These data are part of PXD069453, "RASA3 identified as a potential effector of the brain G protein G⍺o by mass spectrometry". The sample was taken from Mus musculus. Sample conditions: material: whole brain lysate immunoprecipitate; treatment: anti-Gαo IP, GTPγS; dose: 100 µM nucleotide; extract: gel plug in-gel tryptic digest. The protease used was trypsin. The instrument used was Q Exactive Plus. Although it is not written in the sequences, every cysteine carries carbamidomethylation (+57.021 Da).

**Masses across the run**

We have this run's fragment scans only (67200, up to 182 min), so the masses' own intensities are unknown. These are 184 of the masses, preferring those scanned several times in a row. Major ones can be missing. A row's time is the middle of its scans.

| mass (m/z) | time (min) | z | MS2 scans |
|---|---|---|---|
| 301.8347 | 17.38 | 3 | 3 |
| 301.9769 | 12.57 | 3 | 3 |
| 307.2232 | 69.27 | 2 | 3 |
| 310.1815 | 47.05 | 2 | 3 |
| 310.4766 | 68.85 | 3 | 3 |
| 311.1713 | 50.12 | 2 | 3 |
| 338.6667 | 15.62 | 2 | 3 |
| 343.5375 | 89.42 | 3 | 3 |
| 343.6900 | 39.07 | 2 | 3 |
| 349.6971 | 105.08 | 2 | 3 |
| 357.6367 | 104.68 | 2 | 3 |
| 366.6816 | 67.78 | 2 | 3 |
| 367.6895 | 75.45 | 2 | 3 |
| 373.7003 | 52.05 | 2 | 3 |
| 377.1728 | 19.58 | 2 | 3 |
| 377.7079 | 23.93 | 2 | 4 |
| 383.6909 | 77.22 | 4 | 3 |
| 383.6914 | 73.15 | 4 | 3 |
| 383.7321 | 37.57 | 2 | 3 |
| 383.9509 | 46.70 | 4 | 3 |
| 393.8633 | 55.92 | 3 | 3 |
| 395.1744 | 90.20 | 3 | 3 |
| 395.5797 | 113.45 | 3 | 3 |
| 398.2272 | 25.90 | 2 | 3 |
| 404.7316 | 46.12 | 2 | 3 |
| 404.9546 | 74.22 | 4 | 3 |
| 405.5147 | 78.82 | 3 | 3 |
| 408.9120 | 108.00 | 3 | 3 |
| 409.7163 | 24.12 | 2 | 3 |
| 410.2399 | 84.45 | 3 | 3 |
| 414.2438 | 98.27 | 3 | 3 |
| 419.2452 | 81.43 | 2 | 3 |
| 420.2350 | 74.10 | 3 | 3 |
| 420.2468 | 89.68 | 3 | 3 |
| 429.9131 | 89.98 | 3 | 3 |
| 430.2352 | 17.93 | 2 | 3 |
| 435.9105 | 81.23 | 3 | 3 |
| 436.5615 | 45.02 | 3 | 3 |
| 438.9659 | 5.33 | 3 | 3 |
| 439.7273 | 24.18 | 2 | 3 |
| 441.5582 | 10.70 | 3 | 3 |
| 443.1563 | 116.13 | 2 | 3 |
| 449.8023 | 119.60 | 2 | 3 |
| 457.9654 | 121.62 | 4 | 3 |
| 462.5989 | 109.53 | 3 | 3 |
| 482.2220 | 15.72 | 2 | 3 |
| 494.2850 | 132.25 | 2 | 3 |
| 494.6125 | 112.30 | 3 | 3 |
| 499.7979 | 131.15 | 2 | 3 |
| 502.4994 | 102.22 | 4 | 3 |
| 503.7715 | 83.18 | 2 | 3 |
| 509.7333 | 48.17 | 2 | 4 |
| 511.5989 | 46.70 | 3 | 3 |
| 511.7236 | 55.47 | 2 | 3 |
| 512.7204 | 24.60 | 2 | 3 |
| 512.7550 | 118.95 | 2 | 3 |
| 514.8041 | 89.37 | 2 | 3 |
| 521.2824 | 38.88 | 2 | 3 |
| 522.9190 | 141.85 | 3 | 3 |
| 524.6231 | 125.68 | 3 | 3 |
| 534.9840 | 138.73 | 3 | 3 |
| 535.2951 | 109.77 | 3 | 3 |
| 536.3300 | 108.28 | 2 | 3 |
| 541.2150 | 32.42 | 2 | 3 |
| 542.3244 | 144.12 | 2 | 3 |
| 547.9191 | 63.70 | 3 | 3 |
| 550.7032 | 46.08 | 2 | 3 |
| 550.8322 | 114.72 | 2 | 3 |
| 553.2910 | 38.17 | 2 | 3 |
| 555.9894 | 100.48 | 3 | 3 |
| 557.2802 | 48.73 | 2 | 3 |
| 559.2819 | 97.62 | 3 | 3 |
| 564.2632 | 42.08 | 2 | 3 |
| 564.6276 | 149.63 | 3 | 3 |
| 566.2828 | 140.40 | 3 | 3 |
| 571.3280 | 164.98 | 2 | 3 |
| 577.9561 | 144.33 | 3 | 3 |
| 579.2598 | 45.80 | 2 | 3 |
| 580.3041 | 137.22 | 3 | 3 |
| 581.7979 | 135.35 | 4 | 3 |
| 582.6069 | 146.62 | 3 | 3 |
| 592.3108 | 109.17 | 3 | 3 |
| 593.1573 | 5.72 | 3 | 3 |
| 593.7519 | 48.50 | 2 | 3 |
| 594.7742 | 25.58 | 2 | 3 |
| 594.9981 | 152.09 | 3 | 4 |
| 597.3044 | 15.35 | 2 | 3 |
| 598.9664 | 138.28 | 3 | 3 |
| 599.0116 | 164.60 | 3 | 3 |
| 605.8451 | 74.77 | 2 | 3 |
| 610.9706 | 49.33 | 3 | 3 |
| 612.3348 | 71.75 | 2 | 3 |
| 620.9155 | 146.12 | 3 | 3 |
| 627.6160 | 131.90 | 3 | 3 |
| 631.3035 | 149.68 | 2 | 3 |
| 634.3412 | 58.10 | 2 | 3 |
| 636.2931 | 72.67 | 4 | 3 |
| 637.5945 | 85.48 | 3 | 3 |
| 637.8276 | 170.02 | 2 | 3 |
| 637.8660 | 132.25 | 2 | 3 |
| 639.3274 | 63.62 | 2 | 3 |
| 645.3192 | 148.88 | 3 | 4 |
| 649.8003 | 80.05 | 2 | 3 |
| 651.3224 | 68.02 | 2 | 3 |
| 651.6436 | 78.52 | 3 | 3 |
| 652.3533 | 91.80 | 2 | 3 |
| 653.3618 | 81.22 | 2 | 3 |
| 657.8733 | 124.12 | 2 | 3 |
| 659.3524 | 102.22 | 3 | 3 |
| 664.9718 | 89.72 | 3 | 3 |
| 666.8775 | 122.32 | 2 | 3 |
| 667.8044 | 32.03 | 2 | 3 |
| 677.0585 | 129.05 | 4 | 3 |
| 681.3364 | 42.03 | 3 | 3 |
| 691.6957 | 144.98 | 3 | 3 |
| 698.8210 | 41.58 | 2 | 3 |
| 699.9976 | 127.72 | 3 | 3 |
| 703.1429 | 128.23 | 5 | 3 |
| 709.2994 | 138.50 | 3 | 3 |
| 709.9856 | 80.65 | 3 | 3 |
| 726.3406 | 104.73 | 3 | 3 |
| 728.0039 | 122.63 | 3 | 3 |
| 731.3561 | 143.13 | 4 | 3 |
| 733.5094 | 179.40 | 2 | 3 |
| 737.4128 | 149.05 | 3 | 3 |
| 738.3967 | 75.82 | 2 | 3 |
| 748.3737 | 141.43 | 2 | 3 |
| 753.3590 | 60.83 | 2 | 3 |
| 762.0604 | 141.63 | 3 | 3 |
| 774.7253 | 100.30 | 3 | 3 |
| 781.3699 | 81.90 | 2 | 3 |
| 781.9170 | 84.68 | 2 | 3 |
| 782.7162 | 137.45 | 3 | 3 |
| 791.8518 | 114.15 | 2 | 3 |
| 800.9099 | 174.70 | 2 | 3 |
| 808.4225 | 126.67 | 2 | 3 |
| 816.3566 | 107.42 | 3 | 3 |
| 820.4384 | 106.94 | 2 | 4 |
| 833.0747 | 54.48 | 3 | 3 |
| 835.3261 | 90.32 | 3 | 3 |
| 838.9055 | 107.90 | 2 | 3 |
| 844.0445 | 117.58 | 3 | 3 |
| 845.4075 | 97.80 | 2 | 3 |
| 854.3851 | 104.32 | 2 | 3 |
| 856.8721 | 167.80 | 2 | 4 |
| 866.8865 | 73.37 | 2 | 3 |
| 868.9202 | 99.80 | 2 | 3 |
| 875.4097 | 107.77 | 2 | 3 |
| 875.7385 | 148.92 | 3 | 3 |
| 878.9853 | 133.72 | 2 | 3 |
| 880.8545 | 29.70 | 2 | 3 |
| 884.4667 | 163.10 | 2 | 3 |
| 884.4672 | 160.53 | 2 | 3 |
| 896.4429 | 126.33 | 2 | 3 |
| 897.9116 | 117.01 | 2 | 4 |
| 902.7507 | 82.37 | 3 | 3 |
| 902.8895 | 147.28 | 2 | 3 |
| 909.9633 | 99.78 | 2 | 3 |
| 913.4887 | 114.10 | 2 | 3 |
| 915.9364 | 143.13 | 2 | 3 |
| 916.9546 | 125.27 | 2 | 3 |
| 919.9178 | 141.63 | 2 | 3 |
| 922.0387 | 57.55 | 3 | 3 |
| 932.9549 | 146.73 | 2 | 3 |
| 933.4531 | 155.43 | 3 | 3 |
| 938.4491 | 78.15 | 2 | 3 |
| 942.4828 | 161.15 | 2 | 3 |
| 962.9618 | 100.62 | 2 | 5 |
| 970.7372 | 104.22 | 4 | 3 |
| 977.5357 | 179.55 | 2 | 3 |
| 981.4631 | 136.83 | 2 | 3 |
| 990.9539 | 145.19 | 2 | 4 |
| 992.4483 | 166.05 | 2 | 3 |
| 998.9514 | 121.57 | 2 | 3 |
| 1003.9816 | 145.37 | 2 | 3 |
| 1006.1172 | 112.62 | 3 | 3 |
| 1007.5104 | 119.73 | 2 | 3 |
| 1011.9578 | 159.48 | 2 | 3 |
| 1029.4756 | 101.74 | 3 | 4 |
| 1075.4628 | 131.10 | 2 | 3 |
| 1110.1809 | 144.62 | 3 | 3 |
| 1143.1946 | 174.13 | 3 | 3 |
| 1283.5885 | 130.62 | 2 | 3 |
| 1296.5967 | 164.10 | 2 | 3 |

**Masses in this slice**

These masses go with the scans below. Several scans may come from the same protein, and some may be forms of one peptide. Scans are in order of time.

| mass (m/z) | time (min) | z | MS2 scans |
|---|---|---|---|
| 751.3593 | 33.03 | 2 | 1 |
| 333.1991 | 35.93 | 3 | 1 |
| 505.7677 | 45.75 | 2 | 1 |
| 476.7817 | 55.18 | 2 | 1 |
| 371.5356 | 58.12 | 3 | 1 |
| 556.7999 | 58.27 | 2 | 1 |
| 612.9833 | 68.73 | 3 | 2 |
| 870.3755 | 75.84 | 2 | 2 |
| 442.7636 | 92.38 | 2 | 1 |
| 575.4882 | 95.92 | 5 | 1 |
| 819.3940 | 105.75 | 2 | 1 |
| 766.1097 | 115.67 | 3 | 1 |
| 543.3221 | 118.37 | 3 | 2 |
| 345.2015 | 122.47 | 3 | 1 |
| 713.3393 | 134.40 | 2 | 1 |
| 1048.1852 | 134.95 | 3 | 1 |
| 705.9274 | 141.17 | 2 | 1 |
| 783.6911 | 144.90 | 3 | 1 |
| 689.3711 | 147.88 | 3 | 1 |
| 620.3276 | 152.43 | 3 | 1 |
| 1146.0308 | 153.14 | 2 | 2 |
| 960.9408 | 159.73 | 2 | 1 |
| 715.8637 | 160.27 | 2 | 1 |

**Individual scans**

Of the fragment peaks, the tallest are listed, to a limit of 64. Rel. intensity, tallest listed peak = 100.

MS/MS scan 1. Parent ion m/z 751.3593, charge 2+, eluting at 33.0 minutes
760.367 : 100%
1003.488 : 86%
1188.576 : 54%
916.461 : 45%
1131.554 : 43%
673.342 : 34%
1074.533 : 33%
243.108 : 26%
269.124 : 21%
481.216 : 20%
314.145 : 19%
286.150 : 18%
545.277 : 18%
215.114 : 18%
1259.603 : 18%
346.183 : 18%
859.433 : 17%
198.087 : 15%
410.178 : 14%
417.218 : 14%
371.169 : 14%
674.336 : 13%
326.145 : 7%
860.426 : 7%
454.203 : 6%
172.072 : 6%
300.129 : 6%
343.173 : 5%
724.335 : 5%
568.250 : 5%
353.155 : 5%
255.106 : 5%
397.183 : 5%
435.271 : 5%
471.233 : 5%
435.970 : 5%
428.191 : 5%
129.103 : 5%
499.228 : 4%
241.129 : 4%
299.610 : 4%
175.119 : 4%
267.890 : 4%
Peak annotations:
175.119	y_1 +R
346.183	y_4 +GGG
417.218	y_5 +A
545.277	y_7 +GA
673.342	y_9 +GA
760.367	y_10 +S
859.433	y_11 +V
916.461	y_12 +G
1003.488	y_13 +S
1074.533	y_14 +A
1131.554	y_15 +G
1188.576	y_16 +G
1259.603	y_17 +A
172.072	b_3 +GGG
243.108	b_4 +A
314.145	b_5 +A
371.169	b_6 +G
428.191	b_7 +G
499.228	b_8 +A
215.114	y_2-NH3
471.233	y_6-NH3
353.155	b_6-H2O
410.178	b_7-H2O
481.216	b_8-H2O
568.250	b_9-H2O
724.335	b_11-H2O
286.150	a_5
343.173	a_6
Sequence: GGGAAGGASGVSGAGAAGGGR (99%)
Protein: Kelch domain-containing protein 10 (Klhdc10, Q6PAR0)

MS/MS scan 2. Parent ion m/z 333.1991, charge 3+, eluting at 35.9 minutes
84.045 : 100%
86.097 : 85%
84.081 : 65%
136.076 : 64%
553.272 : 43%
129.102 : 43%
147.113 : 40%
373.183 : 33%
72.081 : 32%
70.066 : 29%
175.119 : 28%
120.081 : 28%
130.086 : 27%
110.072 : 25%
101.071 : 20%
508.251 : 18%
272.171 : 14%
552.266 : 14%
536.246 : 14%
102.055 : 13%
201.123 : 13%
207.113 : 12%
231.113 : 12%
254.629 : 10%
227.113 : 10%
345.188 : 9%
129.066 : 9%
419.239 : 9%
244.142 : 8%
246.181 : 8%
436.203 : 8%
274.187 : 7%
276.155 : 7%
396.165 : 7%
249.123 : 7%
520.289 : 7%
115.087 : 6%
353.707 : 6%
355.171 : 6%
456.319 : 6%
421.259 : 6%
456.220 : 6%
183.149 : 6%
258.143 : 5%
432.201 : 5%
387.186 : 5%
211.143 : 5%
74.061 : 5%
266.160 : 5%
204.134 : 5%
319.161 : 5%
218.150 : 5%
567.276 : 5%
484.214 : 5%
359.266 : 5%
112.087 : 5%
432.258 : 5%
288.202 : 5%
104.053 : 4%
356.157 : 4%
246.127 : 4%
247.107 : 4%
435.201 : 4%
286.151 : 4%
Peak annotations:
147.113	y_1 +K
74.061	y_1^2+
246.181	y_2 +V
359.266	y_3 +L
456.319	y_4 +P
129.102	y_1-H2O
130.086	y_1-NH3
396.165	b_3-H2O
102.055	a_1
249.123	a_2
70.066	immonium P
72.081	immonium V
84.045	immonium E-H2O
84.081	immonium K-NH3
86.097	immonium L/I
110.072	immonium H
120.081	immonium F
Sequence: EFHKPLVK (98%)
Protein: Cytoplasmic polyadenylation element-binding protein 2 (Cpeb2, Q812E0) (or a close relative)

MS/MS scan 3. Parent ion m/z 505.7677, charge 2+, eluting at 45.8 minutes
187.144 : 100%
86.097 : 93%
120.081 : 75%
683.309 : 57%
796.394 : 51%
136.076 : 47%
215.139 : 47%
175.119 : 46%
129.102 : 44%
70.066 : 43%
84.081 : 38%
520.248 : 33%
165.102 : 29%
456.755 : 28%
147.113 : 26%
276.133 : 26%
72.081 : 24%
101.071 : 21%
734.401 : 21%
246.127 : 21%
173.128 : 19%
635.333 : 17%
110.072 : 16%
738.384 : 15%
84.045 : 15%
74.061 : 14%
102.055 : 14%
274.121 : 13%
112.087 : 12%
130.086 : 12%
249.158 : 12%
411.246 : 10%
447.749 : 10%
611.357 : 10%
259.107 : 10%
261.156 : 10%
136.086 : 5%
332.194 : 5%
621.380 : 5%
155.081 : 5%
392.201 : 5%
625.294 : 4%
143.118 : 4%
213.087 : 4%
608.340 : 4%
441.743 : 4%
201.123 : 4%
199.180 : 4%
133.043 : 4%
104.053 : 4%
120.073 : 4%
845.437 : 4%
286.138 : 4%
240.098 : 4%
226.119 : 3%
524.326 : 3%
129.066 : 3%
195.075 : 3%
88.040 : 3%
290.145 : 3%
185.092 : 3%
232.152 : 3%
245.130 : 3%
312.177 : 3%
Peak annotations:
175.119	y_1 +R
520.248	y_4 +Q(-nh3)FS
683.309	y_5 +Y
796.394	y_6 +L
215.139	b_2 +TI
74.061	a_1
187.144	a_2
259.107	Q(-nh3)F internal
86.097	immonium L/I
112.087	immonium R-NH3
120.081	immonium F
136.076	immonium Y
Sequence: TILYQ(-nh3)FSR (40%)
Protein: WD repeat and FYVE domain-containing protein 3 (Wdfy3, Q6VNB8), if the peptide is right

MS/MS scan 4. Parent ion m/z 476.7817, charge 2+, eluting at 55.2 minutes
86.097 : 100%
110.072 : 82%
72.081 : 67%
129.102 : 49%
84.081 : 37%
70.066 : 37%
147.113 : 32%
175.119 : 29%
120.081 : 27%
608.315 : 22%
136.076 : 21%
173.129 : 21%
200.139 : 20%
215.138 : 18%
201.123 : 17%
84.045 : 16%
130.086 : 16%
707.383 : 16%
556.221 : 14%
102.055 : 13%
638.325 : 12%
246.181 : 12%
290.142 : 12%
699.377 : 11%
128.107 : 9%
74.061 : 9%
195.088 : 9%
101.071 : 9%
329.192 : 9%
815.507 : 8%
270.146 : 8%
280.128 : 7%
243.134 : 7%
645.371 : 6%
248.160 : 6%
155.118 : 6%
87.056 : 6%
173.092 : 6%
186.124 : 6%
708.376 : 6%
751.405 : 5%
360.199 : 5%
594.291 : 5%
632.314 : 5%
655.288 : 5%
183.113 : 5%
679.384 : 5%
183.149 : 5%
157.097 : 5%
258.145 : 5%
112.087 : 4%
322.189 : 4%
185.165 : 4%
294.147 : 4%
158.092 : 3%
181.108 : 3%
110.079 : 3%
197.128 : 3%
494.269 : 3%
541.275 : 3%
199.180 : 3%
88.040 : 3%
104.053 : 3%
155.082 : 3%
Peak annotations:
147.113	y_1 +K
246.181	y_2 +V
195.088	b_2 +HG
494.269	b_5 +LSV
608.315	b_6 +N
707.383	b_7 +V
129.102	y_1-H2O
130.086	y_1-NH3
679.384	a_7
173.129	LS-CO internal
183.113	LS-H2O internal
201.123	LS internal
258.145	GLS internal
72.081	immonium V
84.081	immonium K-NH3
86.097	immonium L/I
87.056	immonium N
110.072	immonium H
Sequence: HGLSVNVVK (99%)
Protein: WD repeat and FYVE domain-containing protein 3 (Wdfy3, Q6VNB8)

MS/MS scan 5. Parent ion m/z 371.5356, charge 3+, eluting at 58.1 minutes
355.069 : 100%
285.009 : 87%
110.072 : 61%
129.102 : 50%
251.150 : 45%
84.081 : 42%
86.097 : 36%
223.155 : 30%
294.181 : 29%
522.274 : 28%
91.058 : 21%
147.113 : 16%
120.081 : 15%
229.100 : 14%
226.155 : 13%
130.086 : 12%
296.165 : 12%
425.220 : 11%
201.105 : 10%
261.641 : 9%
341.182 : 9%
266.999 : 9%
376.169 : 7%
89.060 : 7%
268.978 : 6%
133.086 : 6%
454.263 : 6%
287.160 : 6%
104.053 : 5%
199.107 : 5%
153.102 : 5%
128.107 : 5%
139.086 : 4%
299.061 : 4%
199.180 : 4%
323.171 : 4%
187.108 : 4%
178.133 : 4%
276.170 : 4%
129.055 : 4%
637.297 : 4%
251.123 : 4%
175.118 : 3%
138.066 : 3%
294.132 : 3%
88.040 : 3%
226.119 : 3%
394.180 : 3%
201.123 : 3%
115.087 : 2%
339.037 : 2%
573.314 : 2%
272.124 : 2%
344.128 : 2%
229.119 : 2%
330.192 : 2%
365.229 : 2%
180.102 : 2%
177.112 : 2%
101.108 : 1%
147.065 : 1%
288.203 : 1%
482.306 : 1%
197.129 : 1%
Peak annotations:
147.113	y_1 +K
294.181	y_2 +F
425.220	y_3 +M
522.274	y_4 +P
261.641	y_4^2+
637.297	y_5 +D
251.150	b_2 +HL
296.165	b_5^2+ +PKD
129.102	y_1-H2O
130.086	y_1-NH3
276.170	y_2-H2O
330.192	b_3-H2O
573.314	b_5-H2O
287.160	b_5-H2O^2+
223.155	a_2
201.105	PM-CO internal
226.155	PK internal
229.100	PM internal
341.182	PKD internal
344.128	DPM internal
376.169	PMF internal
454.263	LPKD internal
84.081	immonium K-NH3
86.097	immonium L/I
88.040	immonium D
101.108	immonium K
104.053	immonium M
110.072	immonium H
120.081	immonium F
Sequence: HLPKDPMFK (99%)
Protein: Citrate synthase, mitochondrial (Cs, Q9CZU6)

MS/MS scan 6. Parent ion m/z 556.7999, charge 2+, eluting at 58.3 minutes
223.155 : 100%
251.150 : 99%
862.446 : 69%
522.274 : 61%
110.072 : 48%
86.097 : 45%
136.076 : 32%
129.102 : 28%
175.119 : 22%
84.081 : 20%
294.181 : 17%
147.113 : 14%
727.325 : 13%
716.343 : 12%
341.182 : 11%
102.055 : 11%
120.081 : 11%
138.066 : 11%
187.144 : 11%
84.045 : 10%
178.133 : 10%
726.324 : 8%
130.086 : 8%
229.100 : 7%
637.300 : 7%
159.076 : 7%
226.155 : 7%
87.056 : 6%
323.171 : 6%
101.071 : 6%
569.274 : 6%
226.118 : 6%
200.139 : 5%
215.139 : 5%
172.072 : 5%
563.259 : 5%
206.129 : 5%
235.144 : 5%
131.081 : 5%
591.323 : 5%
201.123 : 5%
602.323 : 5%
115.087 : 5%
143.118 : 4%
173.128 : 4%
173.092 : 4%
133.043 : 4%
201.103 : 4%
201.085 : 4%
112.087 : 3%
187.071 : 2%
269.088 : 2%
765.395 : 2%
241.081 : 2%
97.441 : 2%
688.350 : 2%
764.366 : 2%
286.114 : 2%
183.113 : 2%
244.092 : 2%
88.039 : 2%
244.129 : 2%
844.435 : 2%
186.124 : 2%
The same neutral mass as scan 5, in a different charge state and at about the same time. Recurring here: scan 5's b_2, y_1, y_2, y_4 and y_5.
Peak annotations:
147.113	y_1 +K
294.181	y_2 +F
522.274	y_4 +PM
637.300	y_5 +D
765.395	y_6 +K
862.446	y_7 +P
251.150	b_2 +HL
591.323	b_5 +PKD
129.102	y_1-H2O
130.086	y_1-NH3
844.435	y_7-H2O
223.155	a_2
201.103	PM-CO internal
226.155	PK internal
229.100	PM internal
244.129	KD internal
341.182	PKD internal
569.274	PKDPM internal
716.343	PKDPMF internal
84.081	immonium K-NH3
86.097	immonium L/I
88.039	immonium D
110.072	immonium H
120.081	immonium F
Sequence: HLPKDPMFK (99%)
Protein: Citrate synthase, mitochondrial (Cs, Q9CZU6)

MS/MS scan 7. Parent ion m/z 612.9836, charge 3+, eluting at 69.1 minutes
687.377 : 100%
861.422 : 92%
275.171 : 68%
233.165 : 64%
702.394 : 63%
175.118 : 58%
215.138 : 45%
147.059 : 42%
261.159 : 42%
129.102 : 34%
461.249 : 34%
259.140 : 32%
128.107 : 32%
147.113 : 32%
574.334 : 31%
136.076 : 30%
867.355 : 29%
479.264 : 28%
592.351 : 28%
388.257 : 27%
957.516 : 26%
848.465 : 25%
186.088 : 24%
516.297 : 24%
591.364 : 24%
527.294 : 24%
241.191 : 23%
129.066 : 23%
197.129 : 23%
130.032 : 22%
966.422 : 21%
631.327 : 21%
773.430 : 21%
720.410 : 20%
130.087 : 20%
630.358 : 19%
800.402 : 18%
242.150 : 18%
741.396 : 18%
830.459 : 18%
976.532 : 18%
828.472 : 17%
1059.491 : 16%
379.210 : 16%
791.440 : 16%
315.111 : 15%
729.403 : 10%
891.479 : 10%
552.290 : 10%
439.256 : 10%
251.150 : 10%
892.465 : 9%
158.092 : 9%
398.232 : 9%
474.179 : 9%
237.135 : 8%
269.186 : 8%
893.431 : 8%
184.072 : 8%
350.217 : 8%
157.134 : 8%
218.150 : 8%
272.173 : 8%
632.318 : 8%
Peak annotations: none made
Sequence: no reliable match

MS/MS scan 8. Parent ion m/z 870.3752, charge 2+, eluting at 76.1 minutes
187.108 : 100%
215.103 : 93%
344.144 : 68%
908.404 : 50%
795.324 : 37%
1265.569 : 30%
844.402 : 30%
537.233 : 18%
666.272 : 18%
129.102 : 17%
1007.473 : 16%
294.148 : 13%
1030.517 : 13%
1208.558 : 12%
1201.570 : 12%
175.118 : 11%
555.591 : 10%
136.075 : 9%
Peak annotations:
294.148	y_2 +M(ox)K
537.233	y_4 +NE
666.272	y_5 +E
795.324	y_6 +E
908.404	y_7 +I
1007.473	y_8 +V
1208.558	y_10 +NS
1265.569	y_11 +G
215.103	b_2 +DV
344.144	b_3 +E
129.102	y_1-H2O
844.402	y_7-CH4SO
1201.570	y_11-CH4SO
187.108	a_2
Sequence: DVEMGNSVIEENEM(ox)K (99%)
Protein: Excitatory amino acid transporter 1 (Slc1a3, P56564)

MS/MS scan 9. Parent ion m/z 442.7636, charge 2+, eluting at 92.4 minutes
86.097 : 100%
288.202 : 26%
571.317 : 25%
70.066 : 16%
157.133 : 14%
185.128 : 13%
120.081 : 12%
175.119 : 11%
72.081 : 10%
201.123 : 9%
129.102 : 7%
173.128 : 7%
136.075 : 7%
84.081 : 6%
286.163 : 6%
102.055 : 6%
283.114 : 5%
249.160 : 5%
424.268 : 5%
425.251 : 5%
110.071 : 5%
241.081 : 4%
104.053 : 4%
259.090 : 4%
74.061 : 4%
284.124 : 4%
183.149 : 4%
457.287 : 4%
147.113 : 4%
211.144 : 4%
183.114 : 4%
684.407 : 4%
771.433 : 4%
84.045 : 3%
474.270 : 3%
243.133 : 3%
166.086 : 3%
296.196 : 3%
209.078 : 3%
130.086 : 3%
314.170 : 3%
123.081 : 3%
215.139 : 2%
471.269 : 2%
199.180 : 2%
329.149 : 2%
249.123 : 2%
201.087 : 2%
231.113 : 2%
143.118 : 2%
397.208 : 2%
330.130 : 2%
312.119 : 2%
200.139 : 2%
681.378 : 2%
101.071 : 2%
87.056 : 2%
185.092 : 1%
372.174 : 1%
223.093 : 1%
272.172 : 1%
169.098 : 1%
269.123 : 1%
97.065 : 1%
Peak annotations:
175.119	y_1 +R
288.202	y_2 +I
474.270	y_4 +AD
571.317	y_5 +P
286.163	y_5^2+
684.407	y_6 +L
771.433	y_7 +S
201.123	b_2 +LS
183.114	b_2-H2O
296.196	b_3-H2O
173.128	a_2
169.098	PA internal
183.149	LP-CO internal
211.144	LP internal
284.124	PAD internal
397.208	LPAD internal
70.066	immonium P
86.097	immonium L/I
Sequence: LSLPADIR (99%)
Protein: Cyclin-dependent kinase 17 (Cdk17, Q8K0D0) (or a close relative)

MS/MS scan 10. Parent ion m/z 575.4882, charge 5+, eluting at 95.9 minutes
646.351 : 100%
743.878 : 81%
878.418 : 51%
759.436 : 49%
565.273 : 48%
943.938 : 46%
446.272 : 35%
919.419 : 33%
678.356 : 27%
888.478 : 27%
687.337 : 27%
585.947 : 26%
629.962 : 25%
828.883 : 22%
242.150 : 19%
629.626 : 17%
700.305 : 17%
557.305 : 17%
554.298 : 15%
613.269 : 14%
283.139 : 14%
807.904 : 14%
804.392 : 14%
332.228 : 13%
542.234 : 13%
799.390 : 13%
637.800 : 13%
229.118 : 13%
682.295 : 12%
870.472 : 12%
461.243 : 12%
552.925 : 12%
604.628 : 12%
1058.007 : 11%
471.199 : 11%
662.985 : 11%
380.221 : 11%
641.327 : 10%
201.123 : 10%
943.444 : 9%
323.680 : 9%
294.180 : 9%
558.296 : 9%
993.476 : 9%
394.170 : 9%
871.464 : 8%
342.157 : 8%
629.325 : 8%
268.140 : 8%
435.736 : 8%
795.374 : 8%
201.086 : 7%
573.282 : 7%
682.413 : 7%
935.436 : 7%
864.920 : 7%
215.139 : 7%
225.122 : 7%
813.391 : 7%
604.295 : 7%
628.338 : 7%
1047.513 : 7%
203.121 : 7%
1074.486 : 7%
Peak annotations: none made
Sequence: none found

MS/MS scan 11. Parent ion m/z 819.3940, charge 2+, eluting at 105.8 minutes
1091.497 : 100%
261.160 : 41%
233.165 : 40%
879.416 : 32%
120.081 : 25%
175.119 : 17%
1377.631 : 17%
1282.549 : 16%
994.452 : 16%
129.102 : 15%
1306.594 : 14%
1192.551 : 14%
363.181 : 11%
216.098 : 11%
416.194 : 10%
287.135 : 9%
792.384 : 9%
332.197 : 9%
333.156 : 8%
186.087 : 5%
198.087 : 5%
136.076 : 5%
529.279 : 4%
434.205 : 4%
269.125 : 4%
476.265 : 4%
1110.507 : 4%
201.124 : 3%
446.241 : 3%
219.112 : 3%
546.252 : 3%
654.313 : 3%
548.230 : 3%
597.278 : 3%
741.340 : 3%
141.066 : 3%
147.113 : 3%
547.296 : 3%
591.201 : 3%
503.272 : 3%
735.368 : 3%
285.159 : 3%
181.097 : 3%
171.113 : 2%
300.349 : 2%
Peak annotations:
175.119	y_1 +R
363.181	y_3 +GM
476.265	y_4 +L
735.368	y_6 +CV
792.384	y_7 +G
879.416	y_8 +S
994.452	y_9 +D
1091.497	y_10 +P
546.252	y_10^2+
1192.551	y_11 +T
1306.594	y_12 +N
1377.631	y_13 +A
261.160	b_2 +IF
332.197	b_3 +A
446.241	b_4 +N
529.279	b_5-H2O
233.165	a_2
171.113	LG internal
186.087	AN internal
198.087	NT-H2O internal
216.098	NT internal
219.112	FA internal
269.125	ANT-H2O internal
287.135	ANT internal
333.156	FAN internal
434.205	FANT internal
120.081	immonium F
Sequence: IFANTPDSGCVLGMR (99%)
Protein: ATP-dependent 6-phosphofructokinase, muscle type (Pfkm, P47857)

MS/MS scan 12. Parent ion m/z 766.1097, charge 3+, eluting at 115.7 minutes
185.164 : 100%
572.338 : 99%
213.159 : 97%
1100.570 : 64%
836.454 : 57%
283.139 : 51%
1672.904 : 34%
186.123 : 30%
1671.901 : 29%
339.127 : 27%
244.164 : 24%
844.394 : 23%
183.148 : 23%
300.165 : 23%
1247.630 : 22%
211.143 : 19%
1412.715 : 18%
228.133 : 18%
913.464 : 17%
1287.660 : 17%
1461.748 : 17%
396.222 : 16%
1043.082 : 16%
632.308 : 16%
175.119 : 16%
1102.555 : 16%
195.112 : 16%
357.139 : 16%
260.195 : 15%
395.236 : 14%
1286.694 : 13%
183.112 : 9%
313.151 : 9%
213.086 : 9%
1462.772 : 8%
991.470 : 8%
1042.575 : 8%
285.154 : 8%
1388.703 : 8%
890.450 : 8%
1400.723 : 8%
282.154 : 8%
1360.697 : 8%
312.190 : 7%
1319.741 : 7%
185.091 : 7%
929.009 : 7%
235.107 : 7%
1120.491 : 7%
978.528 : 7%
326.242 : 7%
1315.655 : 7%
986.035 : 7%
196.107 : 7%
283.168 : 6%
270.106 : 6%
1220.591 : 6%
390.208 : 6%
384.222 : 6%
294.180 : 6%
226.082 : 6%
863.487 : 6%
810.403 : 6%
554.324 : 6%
Peak annotations:
260.195	y_2 +IK
572.338	y_5 +PTN
1100.570	y_9
1247.630	y_10 +F
1461.748	y_12 +TI
1671.901	y_14 +PI
836.454	y_14^2+
929.009	y_16^2+ +GK
986.035	y_17^2+ +N
1042.575	y_18^2+ +I
213.159	b_2 +LV
326.242	b_3 +I
554.324	y_5-H2O
185.164	a_2
183.148	PI-CO internal
185.091	DP-CO internal
186.123	GK internal
211.143	PI internal
213.086	DP internal
228.133	IN internal
285.154	ING internal
294.180	PIT-H2O internal
300.165	NGK internal
312.190	PIT internal
313.151	PTN internal
384.222	VING internal
1043.082	y_18^2+ M+1
1672.904	y_14 M+1
Sequence: LVINGKPITIFQERDPTNIK (90%)
Protein: Glyceraldehyde-3-phosphate dehydrogenase (Gapdh, P16858)

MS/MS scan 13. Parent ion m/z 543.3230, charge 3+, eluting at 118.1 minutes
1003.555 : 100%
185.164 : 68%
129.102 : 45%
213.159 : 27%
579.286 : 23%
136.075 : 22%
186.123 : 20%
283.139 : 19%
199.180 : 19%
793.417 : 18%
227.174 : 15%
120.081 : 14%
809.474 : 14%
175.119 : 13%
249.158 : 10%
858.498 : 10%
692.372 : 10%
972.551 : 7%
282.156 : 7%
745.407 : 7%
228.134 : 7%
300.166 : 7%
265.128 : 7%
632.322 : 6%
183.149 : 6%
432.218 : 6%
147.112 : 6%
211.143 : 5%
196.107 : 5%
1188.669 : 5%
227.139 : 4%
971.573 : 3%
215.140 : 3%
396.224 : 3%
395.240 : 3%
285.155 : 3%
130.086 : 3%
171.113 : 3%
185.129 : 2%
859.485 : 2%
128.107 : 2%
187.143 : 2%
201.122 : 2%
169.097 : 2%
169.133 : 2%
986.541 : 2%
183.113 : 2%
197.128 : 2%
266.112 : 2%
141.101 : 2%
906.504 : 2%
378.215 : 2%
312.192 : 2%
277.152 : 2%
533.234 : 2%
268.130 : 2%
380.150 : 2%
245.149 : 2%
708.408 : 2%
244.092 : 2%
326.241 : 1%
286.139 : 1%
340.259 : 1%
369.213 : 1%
Compared with scan 12, the neutral mass is about 668.36 Da lighter. Shared peaks include scan 12's b_2 and b_3. Moved by the same mass, divided by the ion's charge: scan 12's y_9 to 432.218 (y_3 here), y_14 to 1003.555 (y_8 here), y_18^2+ to 708.408 (y_12^2+ here).
Peak annotations:
175.119	y_1 +R
432.218	y_3 +QE
579.286	y_4 +F
692.372	y_5 +I
793.417	y_6 +T
906.504	y_7 +I
1003.555	y_8 +P
1188.669	y_10 +GK
708.408	y_12^2+ +IN
213.159	b_2 +LV
326.241	b_3 +I
185.164	a_2
183.149	PI-CO internal
186.123	GK internal
187.143	IT-CO internal
197.128	IT-H2O internal
211.143	PI internal
215.140	IT internal
228.134	IN internal
285.155	ING internal
300.166	NGK internal
312.192	PIT internal
120.081	immonium F
Sequence: LVINGKPITIFQER (99%)
Protein: Glyceraldehyde-3-phosphate dehydrogenase (Gapdh, P16858)

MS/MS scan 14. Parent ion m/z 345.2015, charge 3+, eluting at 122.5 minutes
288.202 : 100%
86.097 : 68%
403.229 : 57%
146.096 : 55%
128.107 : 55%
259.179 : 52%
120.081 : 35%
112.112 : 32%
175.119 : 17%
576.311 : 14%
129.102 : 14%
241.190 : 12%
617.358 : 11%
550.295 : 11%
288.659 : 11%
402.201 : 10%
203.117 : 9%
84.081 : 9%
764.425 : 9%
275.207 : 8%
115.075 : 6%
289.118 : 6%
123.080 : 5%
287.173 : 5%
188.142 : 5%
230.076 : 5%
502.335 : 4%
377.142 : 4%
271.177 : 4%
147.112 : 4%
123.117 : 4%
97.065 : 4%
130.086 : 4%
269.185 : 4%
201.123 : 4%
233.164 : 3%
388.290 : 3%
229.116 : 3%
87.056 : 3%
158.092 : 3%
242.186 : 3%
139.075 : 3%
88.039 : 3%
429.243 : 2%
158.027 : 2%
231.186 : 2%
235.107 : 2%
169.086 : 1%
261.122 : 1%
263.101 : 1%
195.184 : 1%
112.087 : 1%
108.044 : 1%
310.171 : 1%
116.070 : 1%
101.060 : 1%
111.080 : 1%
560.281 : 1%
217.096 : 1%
Peak annotations:
175.119	y_1 +R
288.202	y_2 +I
403.229	y_3 +D
242.186	b_2 +KL
287.173	b_5^2+ +MSL
158.092	y_1-NH3
271.177	y_2-NH3
84.081	immonium K-NH3
86.097	immonium L/I
88.039	immonium D
112.087	immonium R-NH3
Sequence: KLMSLGDIR picked at isotope +1 (98%)
Protein: Dystonin (Dst, Q91ZU6)

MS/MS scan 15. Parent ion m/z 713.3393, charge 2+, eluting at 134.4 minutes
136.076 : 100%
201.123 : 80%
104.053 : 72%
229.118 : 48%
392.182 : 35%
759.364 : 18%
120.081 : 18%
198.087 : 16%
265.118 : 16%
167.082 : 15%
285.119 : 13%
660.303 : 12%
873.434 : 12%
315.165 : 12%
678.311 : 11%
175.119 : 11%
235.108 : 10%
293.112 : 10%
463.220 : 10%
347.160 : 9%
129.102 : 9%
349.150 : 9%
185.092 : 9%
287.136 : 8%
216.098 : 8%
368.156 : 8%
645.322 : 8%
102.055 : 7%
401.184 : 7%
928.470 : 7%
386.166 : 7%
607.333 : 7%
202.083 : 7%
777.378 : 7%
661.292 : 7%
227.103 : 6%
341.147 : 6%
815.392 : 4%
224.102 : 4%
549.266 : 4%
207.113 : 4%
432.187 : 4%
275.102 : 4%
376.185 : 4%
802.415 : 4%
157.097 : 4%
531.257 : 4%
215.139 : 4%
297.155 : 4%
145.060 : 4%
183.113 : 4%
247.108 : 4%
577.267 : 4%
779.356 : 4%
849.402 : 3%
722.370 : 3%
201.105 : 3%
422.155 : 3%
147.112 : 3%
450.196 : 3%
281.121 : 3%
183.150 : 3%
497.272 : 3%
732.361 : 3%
Peak annotations: none made
Sequence: unidentified

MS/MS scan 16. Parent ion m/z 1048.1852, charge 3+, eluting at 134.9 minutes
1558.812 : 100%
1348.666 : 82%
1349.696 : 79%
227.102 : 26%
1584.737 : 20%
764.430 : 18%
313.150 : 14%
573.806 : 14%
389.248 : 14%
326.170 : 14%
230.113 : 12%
Peak annotations:
389.248	y_3 +ITR
764.430	y_6 +FLD
1348.666	y_12
1558.812	y_14 +PL
1584.737	b_15
573.806	y_10-H2O^2+
227.102	PE internal
230.113	TQ internal
313.150	PSQ internal
326.170	PEV internal
Sequence: MHSSVTQATQTSPEVPLPSQSANFLDITR (60%)
Protein: Bridge-like lipid transfer protein family member 3B (Bltp3b, A2RSJ4), if the peptide is right

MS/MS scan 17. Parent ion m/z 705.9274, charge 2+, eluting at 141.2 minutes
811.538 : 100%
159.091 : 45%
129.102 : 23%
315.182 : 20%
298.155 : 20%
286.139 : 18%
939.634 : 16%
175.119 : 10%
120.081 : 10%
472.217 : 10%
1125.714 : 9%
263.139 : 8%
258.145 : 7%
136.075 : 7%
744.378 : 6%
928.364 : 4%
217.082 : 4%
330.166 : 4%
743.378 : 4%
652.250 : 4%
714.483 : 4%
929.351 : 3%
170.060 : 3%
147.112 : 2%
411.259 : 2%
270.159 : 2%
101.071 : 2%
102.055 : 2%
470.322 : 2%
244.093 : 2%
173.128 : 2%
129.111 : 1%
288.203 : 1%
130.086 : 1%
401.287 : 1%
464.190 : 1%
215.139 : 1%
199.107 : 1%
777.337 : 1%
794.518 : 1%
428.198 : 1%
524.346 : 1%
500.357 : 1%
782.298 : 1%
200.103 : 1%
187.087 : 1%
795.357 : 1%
Peak annotations:
175.119	y_1 +R
288.203	y_2 +L
401.287	y_3 +I
500.357	y_4 +V
714.483	y_6 +TL
811.538	y_7 +P
939.634	y_8 +K
470.322	y_8^2+
1125.714	y_9 +W
286.139	b_3 +DGI
472.217	b_4 +W
794.518	y_7-NH3
258.145	a_3
199.107	PT internal
215.139	TL internal
315.182	WK internal
411.259	PTLV internal
524.346	PTLVI internal
159.091	immonium W
Sequence: DGIWKPTLVILR (99%)
Protein: Actin-related protein 2/3 complex subunit 1A (Arpc1a, Q9R0Q6)

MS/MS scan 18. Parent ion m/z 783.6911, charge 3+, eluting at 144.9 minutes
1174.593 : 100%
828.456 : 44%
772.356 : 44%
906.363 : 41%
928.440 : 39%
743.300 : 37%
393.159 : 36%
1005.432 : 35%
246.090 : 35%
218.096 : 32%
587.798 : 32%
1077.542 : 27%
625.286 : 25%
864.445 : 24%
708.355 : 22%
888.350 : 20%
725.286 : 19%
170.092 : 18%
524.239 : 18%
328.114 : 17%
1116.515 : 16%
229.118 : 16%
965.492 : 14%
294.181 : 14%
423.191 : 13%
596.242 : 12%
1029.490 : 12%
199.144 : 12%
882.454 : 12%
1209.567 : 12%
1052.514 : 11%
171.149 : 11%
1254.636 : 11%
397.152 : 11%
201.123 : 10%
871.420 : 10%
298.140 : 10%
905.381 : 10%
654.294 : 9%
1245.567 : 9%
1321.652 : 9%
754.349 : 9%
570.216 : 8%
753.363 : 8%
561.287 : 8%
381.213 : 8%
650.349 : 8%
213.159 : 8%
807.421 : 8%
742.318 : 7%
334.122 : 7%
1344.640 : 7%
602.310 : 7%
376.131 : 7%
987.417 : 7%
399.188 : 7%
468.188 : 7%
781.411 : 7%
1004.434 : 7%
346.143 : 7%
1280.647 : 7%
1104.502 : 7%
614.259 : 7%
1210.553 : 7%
Peak annotations:
423.191	y_3 +M(ox)EK
524.239	y_4 +T
625.286	y_5 +T
772.356	y_6 +F
871.420	y_7 +V
928.440	y_8 +G
1029.490	y_9 +T
1116.515	y_10 +S
1245.567	y_11 +E
1344.640	y_12 +V
614.259	b_6
743.300	b_7 +E
906.363	b_8 +Y
1005.432	b_9 +V
1104.502	b_10 +V
561.287	y_5-CH4SO
708.355	y_6-CH4SO
754.349	y_6-H2O
807.421	y_7-CH4SO
864.445	y_8-CH4SO
965.492	y_9-CH4SO
397.152	b_3-H2O
468.188	b_4-H2O
596.242	b_6-H2O
725.286	b_7-H2O
888.350	b_8-H2O
987.417	b_9-H2O
Sequence: (ac)-WGEAGAEYVVESTGVFTTM(ox)EK (85%)
Protein: Glyceraldehyde-3-phosphate dehydrogenase (Gapdh, P16858)

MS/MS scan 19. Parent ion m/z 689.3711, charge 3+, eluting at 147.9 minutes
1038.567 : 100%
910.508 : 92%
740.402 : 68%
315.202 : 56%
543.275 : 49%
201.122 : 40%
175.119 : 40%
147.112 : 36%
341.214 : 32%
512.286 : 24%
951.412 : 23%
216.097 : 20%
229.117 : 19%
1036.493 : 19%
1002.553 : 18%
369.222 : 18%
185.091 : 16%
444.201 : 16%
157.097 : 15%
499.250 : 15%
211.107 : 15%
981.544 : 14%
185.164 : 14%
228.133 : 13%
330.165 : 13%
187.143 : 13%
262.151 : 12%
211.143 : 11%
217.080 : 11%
Peak annotations:
175.119	y_1 +R
262.151	y_2 +S
512.286	y_4 +HL
740.402	y_6 +VE
910.508	y_8 +GI
981.544	y_9 +A
1038.567	y_10 +G
229.117	b_2 +(+26)-TT
330.165	b_3 +T
543.275	b_5 +NV
211.107	b_2-H2O
201.122	a_2
216.097	TN internal
341.214	AGIV internal
Sequence: (+26)-TTTNVLGDSLGAGIVEHLSR (90%)
Protein: Excitatory amino acid transporter 1 (Slc1a3, P56564)

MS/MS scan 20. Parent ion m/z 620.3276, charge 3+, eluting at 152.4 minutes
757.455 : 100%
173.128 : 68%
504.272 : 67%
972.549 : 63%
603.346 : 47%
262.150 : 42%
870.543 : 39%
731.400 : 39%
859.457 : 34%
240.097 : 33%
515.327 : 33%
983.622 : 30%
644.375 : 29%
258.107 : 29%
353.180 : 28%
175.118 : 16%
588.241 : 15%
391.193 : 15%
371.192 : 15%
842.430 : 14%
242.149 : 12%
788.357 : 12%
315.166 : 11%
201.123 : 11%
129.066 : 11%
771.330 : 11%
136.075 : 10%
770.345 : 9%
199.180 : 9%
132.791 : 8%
Peak annotations:
175.118	y_1 +R
262.150	y_2 +S
391.193	y_3 +E
504.272	y_4 +L
603.346	y_5 +V
731.400	y_6 +Q
859.457	y_7 +Q
972.549	y_8 +L
201.123	b_2 +TV
315.166	b_3 +N
788.357	b_7
842.430	y_7-NH3
770.345	b_7-H2O
771.330	b_7-NH3
173.128	a_2
242.149	LQ internal
Sequence: TVNMDNLVLQQVLESR (99%)
Protein: Gasdermin-E (Gsdme, Q9Z2D3)

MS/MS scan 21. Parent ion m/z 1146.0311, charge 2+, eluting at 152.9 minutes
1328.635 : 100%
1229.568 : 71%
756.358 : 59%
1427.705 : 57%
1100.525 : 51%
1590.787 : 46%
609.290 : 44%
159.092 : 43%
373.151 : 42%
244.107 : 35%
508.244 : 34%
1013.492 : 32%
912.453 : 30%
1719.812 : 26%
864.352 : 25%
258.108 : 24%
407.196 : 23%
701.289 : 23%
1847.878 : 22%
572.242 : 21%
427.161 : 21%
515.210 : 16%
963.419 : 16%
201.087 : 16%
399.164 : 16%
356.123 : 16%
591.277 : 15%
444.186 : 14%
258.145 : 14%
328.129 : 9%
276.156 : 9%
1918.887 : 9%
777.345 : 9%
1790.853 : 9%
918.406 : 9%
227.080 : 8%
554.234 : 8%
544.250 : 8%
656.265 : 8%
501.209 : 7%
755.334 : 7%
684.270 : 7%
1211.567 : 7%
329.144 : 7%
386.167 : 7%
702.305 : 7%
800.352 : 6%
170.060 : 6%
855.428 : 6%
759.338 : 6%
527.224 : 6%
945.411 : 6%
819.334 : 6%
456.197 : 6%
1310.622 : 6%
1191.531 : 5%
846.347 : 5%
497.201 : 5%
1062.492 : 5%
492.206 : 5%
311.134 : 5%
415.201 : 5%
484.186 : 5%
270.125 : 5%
Peak annotations:
276.156	y_2 +EK
407.196	y_3 +M
508.244	y_4 +T
609.290	y_5 +T
756.358	y_6 +F
855.428	y_7 +V
912.453	y_8 +G
1013.492	y_9 +T
1100.525	y_10 +S
1229.568	y_11 +E
1328.635	y_12 +V
1427.705	y_13 +V
1590.787	y_14 +Y
1719.812	y_15 +E
1790.853	y_16 +A
1847.878	y_17 +G
1918.887	y_18 +A
244.107	b_2 +WG
373.151	b_3 +E
444.186	b_4 +A
501.209	b_5 +G
572.242	b_6 +A
701.289	b_7 +E
864.352	b_8 +Y
963.419	b_9 +V
1062.492	b_10 +V
1191.531	b_11 +E
258.145	y_2-H2O
591.277	y_5-H2O
1211.567	y_11-H2O
1310.622	y_12-H2O
554.234	b_6-H2O
846.347	b_8-H2O
945.411	b_9-H2O
544.250	a_6
201.087	EA internal
258.108	GEA internal
329.144	EAGA internal
159.092	immonium W
Sequence: WGEAGAEYVVESTGVFTTMEK (99%)
Protein: Glyceraldehyde-3-phosphate dehydrogenase (Gapdh, P16858)

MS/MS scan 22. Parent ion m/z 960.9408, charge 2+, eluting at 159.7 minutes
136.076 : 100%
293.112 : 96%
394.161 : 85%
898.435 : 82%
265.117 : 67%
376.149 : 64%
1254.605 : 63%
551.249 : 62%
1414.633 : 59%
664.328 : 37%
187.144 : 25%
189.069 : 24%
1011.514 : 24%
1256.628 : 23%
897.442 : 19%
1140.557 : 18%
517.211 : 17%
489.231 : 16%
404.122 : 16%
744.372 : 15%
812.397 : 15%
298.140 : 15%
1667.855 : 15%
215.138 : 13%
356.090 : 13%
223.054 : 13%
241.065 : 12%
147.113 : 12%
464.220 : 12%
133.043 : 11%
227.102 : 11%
Peak annotations:
147.113	y_1 +K
464.220	y_4 +DAM
551.249	y_5 +S
664.328	y_6 +L
898.435	y_8 +SF
1011.514	y_9 +L
1140.557	y_10 +E
1254.605	y_11 +N
1414.633	y_12 +C
293.112	b_2 +YE
394.161	b_3 +T
376.149	b_3-H2O
489.231	b_4-H2O
265.117	a_2
187.144	TL-CO internal
215.138	TL internal
404.122	CNE internal
133.043	immonium C(cam)
136.076	immonium Y
Sequence: YETLCNELSFLSDAMK (99%)
Protein: AMP deaminase 3 (Ampd3, O08739)

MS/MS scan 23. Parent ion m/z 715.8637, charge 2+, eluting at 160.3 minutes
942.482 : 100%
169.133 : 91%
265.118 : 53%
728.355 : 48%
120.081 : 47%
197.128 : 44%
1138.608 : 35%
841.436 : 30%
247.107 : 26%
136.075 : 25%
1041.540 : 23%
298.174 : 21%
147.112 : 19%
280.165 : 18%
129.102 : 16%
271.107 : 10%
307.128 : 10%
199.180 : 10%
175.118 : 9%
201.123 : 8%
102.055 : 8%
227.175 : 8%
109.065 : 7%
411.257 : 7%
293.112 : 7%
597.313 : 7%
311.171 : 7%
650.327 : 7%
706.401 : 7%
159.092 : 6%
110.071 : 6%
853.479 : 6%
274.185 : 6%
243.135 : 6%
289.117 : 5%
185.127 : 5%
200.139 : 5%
Peak annotations:
175.118	y_1 +R
597.313	y_4 +QFF
728.355	y_5 +M
841.436	y_6 +L
942.482	y_7 +T
1138.608	y_9 +PV
293.112	b_2 +EY
102.055	a_1
265.118	a_2
169.133	PV-CO internal
197.128	PV internal
201.123	VT internal
280.165	PVT-H2O internal
298.174	PVT internal
411.257	PVTL internal
120.081	immonium F
136.075	immonium Y
Sequence: EYPVTLMQFFR (99%)
Protein: WD repeat and FYVE domain-containing protein 3 (Wdfy3, Q6VNB8)

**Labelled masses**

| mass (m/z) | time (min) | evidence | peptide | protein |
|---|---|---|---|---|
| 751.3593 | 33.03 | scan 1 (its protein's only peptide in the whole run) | GGGAAGGASGVSGAGAAGGGR | Klhdc10 (rests on one peptide) |
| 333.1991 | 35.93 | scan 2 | EFHKPLVK | Cpeb2 (or a close relative) |
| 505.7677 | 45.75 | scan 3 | TILYQ(-nh3)FSR (only a guess) | Wdfy3, if the peptide is right |
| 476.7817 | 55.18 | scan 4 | HGLSVNVVK | Wdfy3 |
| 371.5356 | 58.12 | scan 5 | HLPKDPMFK | Cs |
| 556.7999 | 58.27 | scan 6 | HLPKDPMFK | Cs |
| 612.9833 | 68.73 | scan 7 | unlabelled | - |
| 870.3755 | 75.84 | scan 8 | DVEMGNSVIEENEM(ox)K | Slc1a3 |
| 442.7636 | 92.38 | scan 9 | LSLPADIR | Cdk17 (or a close relative) |
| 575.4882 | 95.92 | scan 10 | unlabelled | - |
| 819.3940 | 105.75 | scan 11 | IFANTPDSGCVLGMR | Pfkm |
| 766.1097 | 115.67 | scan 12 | LVINGKPITIFQERDPTNIK | Gapdh |
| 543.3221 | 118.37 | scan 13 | LVINGKPITIFQER | Gapdh |
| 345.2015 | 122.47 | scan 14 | KLMSLGDIR picked at isotope +1 | Dst |
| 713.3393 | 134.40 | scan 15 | unlabelled | - |
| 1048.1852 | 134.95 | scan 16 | MHSSVTQATQTSPEVPLPSQSANFLDITR (uncertain) | Bltp3b, if the peptide is right |
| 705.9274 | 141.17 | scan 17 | DGIWKPTLVILR | Arpc1a |
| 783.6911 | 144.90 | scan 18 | (ac)-WGEAGAEYVVESTGVFTTM(ox)EK | Gapdh |
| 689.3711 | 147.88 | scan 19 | (+26)-TTTNVLGDSLGAGIVEHLSR | Slc1a3 |
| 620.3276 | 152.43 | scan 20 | TVNMDNLVLQQVLESR | Gsdme |
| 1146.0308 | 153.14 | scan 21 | WGEAGAEYVVESTGVFTTMEK | Gapdh |
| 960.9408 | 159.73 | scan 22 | YETLCNELSFLSDAMK | Ampd3 |
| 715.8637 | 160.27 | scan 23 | EYPVTLMQFFR | Wdfy3 |

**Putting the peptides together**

- Scans 4 and 23: 2 peptides of WD repeat and FYVE domain-containing protein 3 (Wdfy3, Q6VNB8). These scans cover residues 245-253 and 1866-1876 of its 3508 residues. Scan 3 may belong here too.
- Scans 8 and 19: 2 peptides of Excitatory amino acid transporter 1 (Slc1a3, P56564). These scans cover residues 480-499 and 506-520 of its 543 residues.
- Scans 12, 13, 18 and 21: 3 peptides of Glyceraldehyde-3-phosphate dehydrogenase (Gapdh, P16858). These scans cover residues 65-105 of its 333 residues.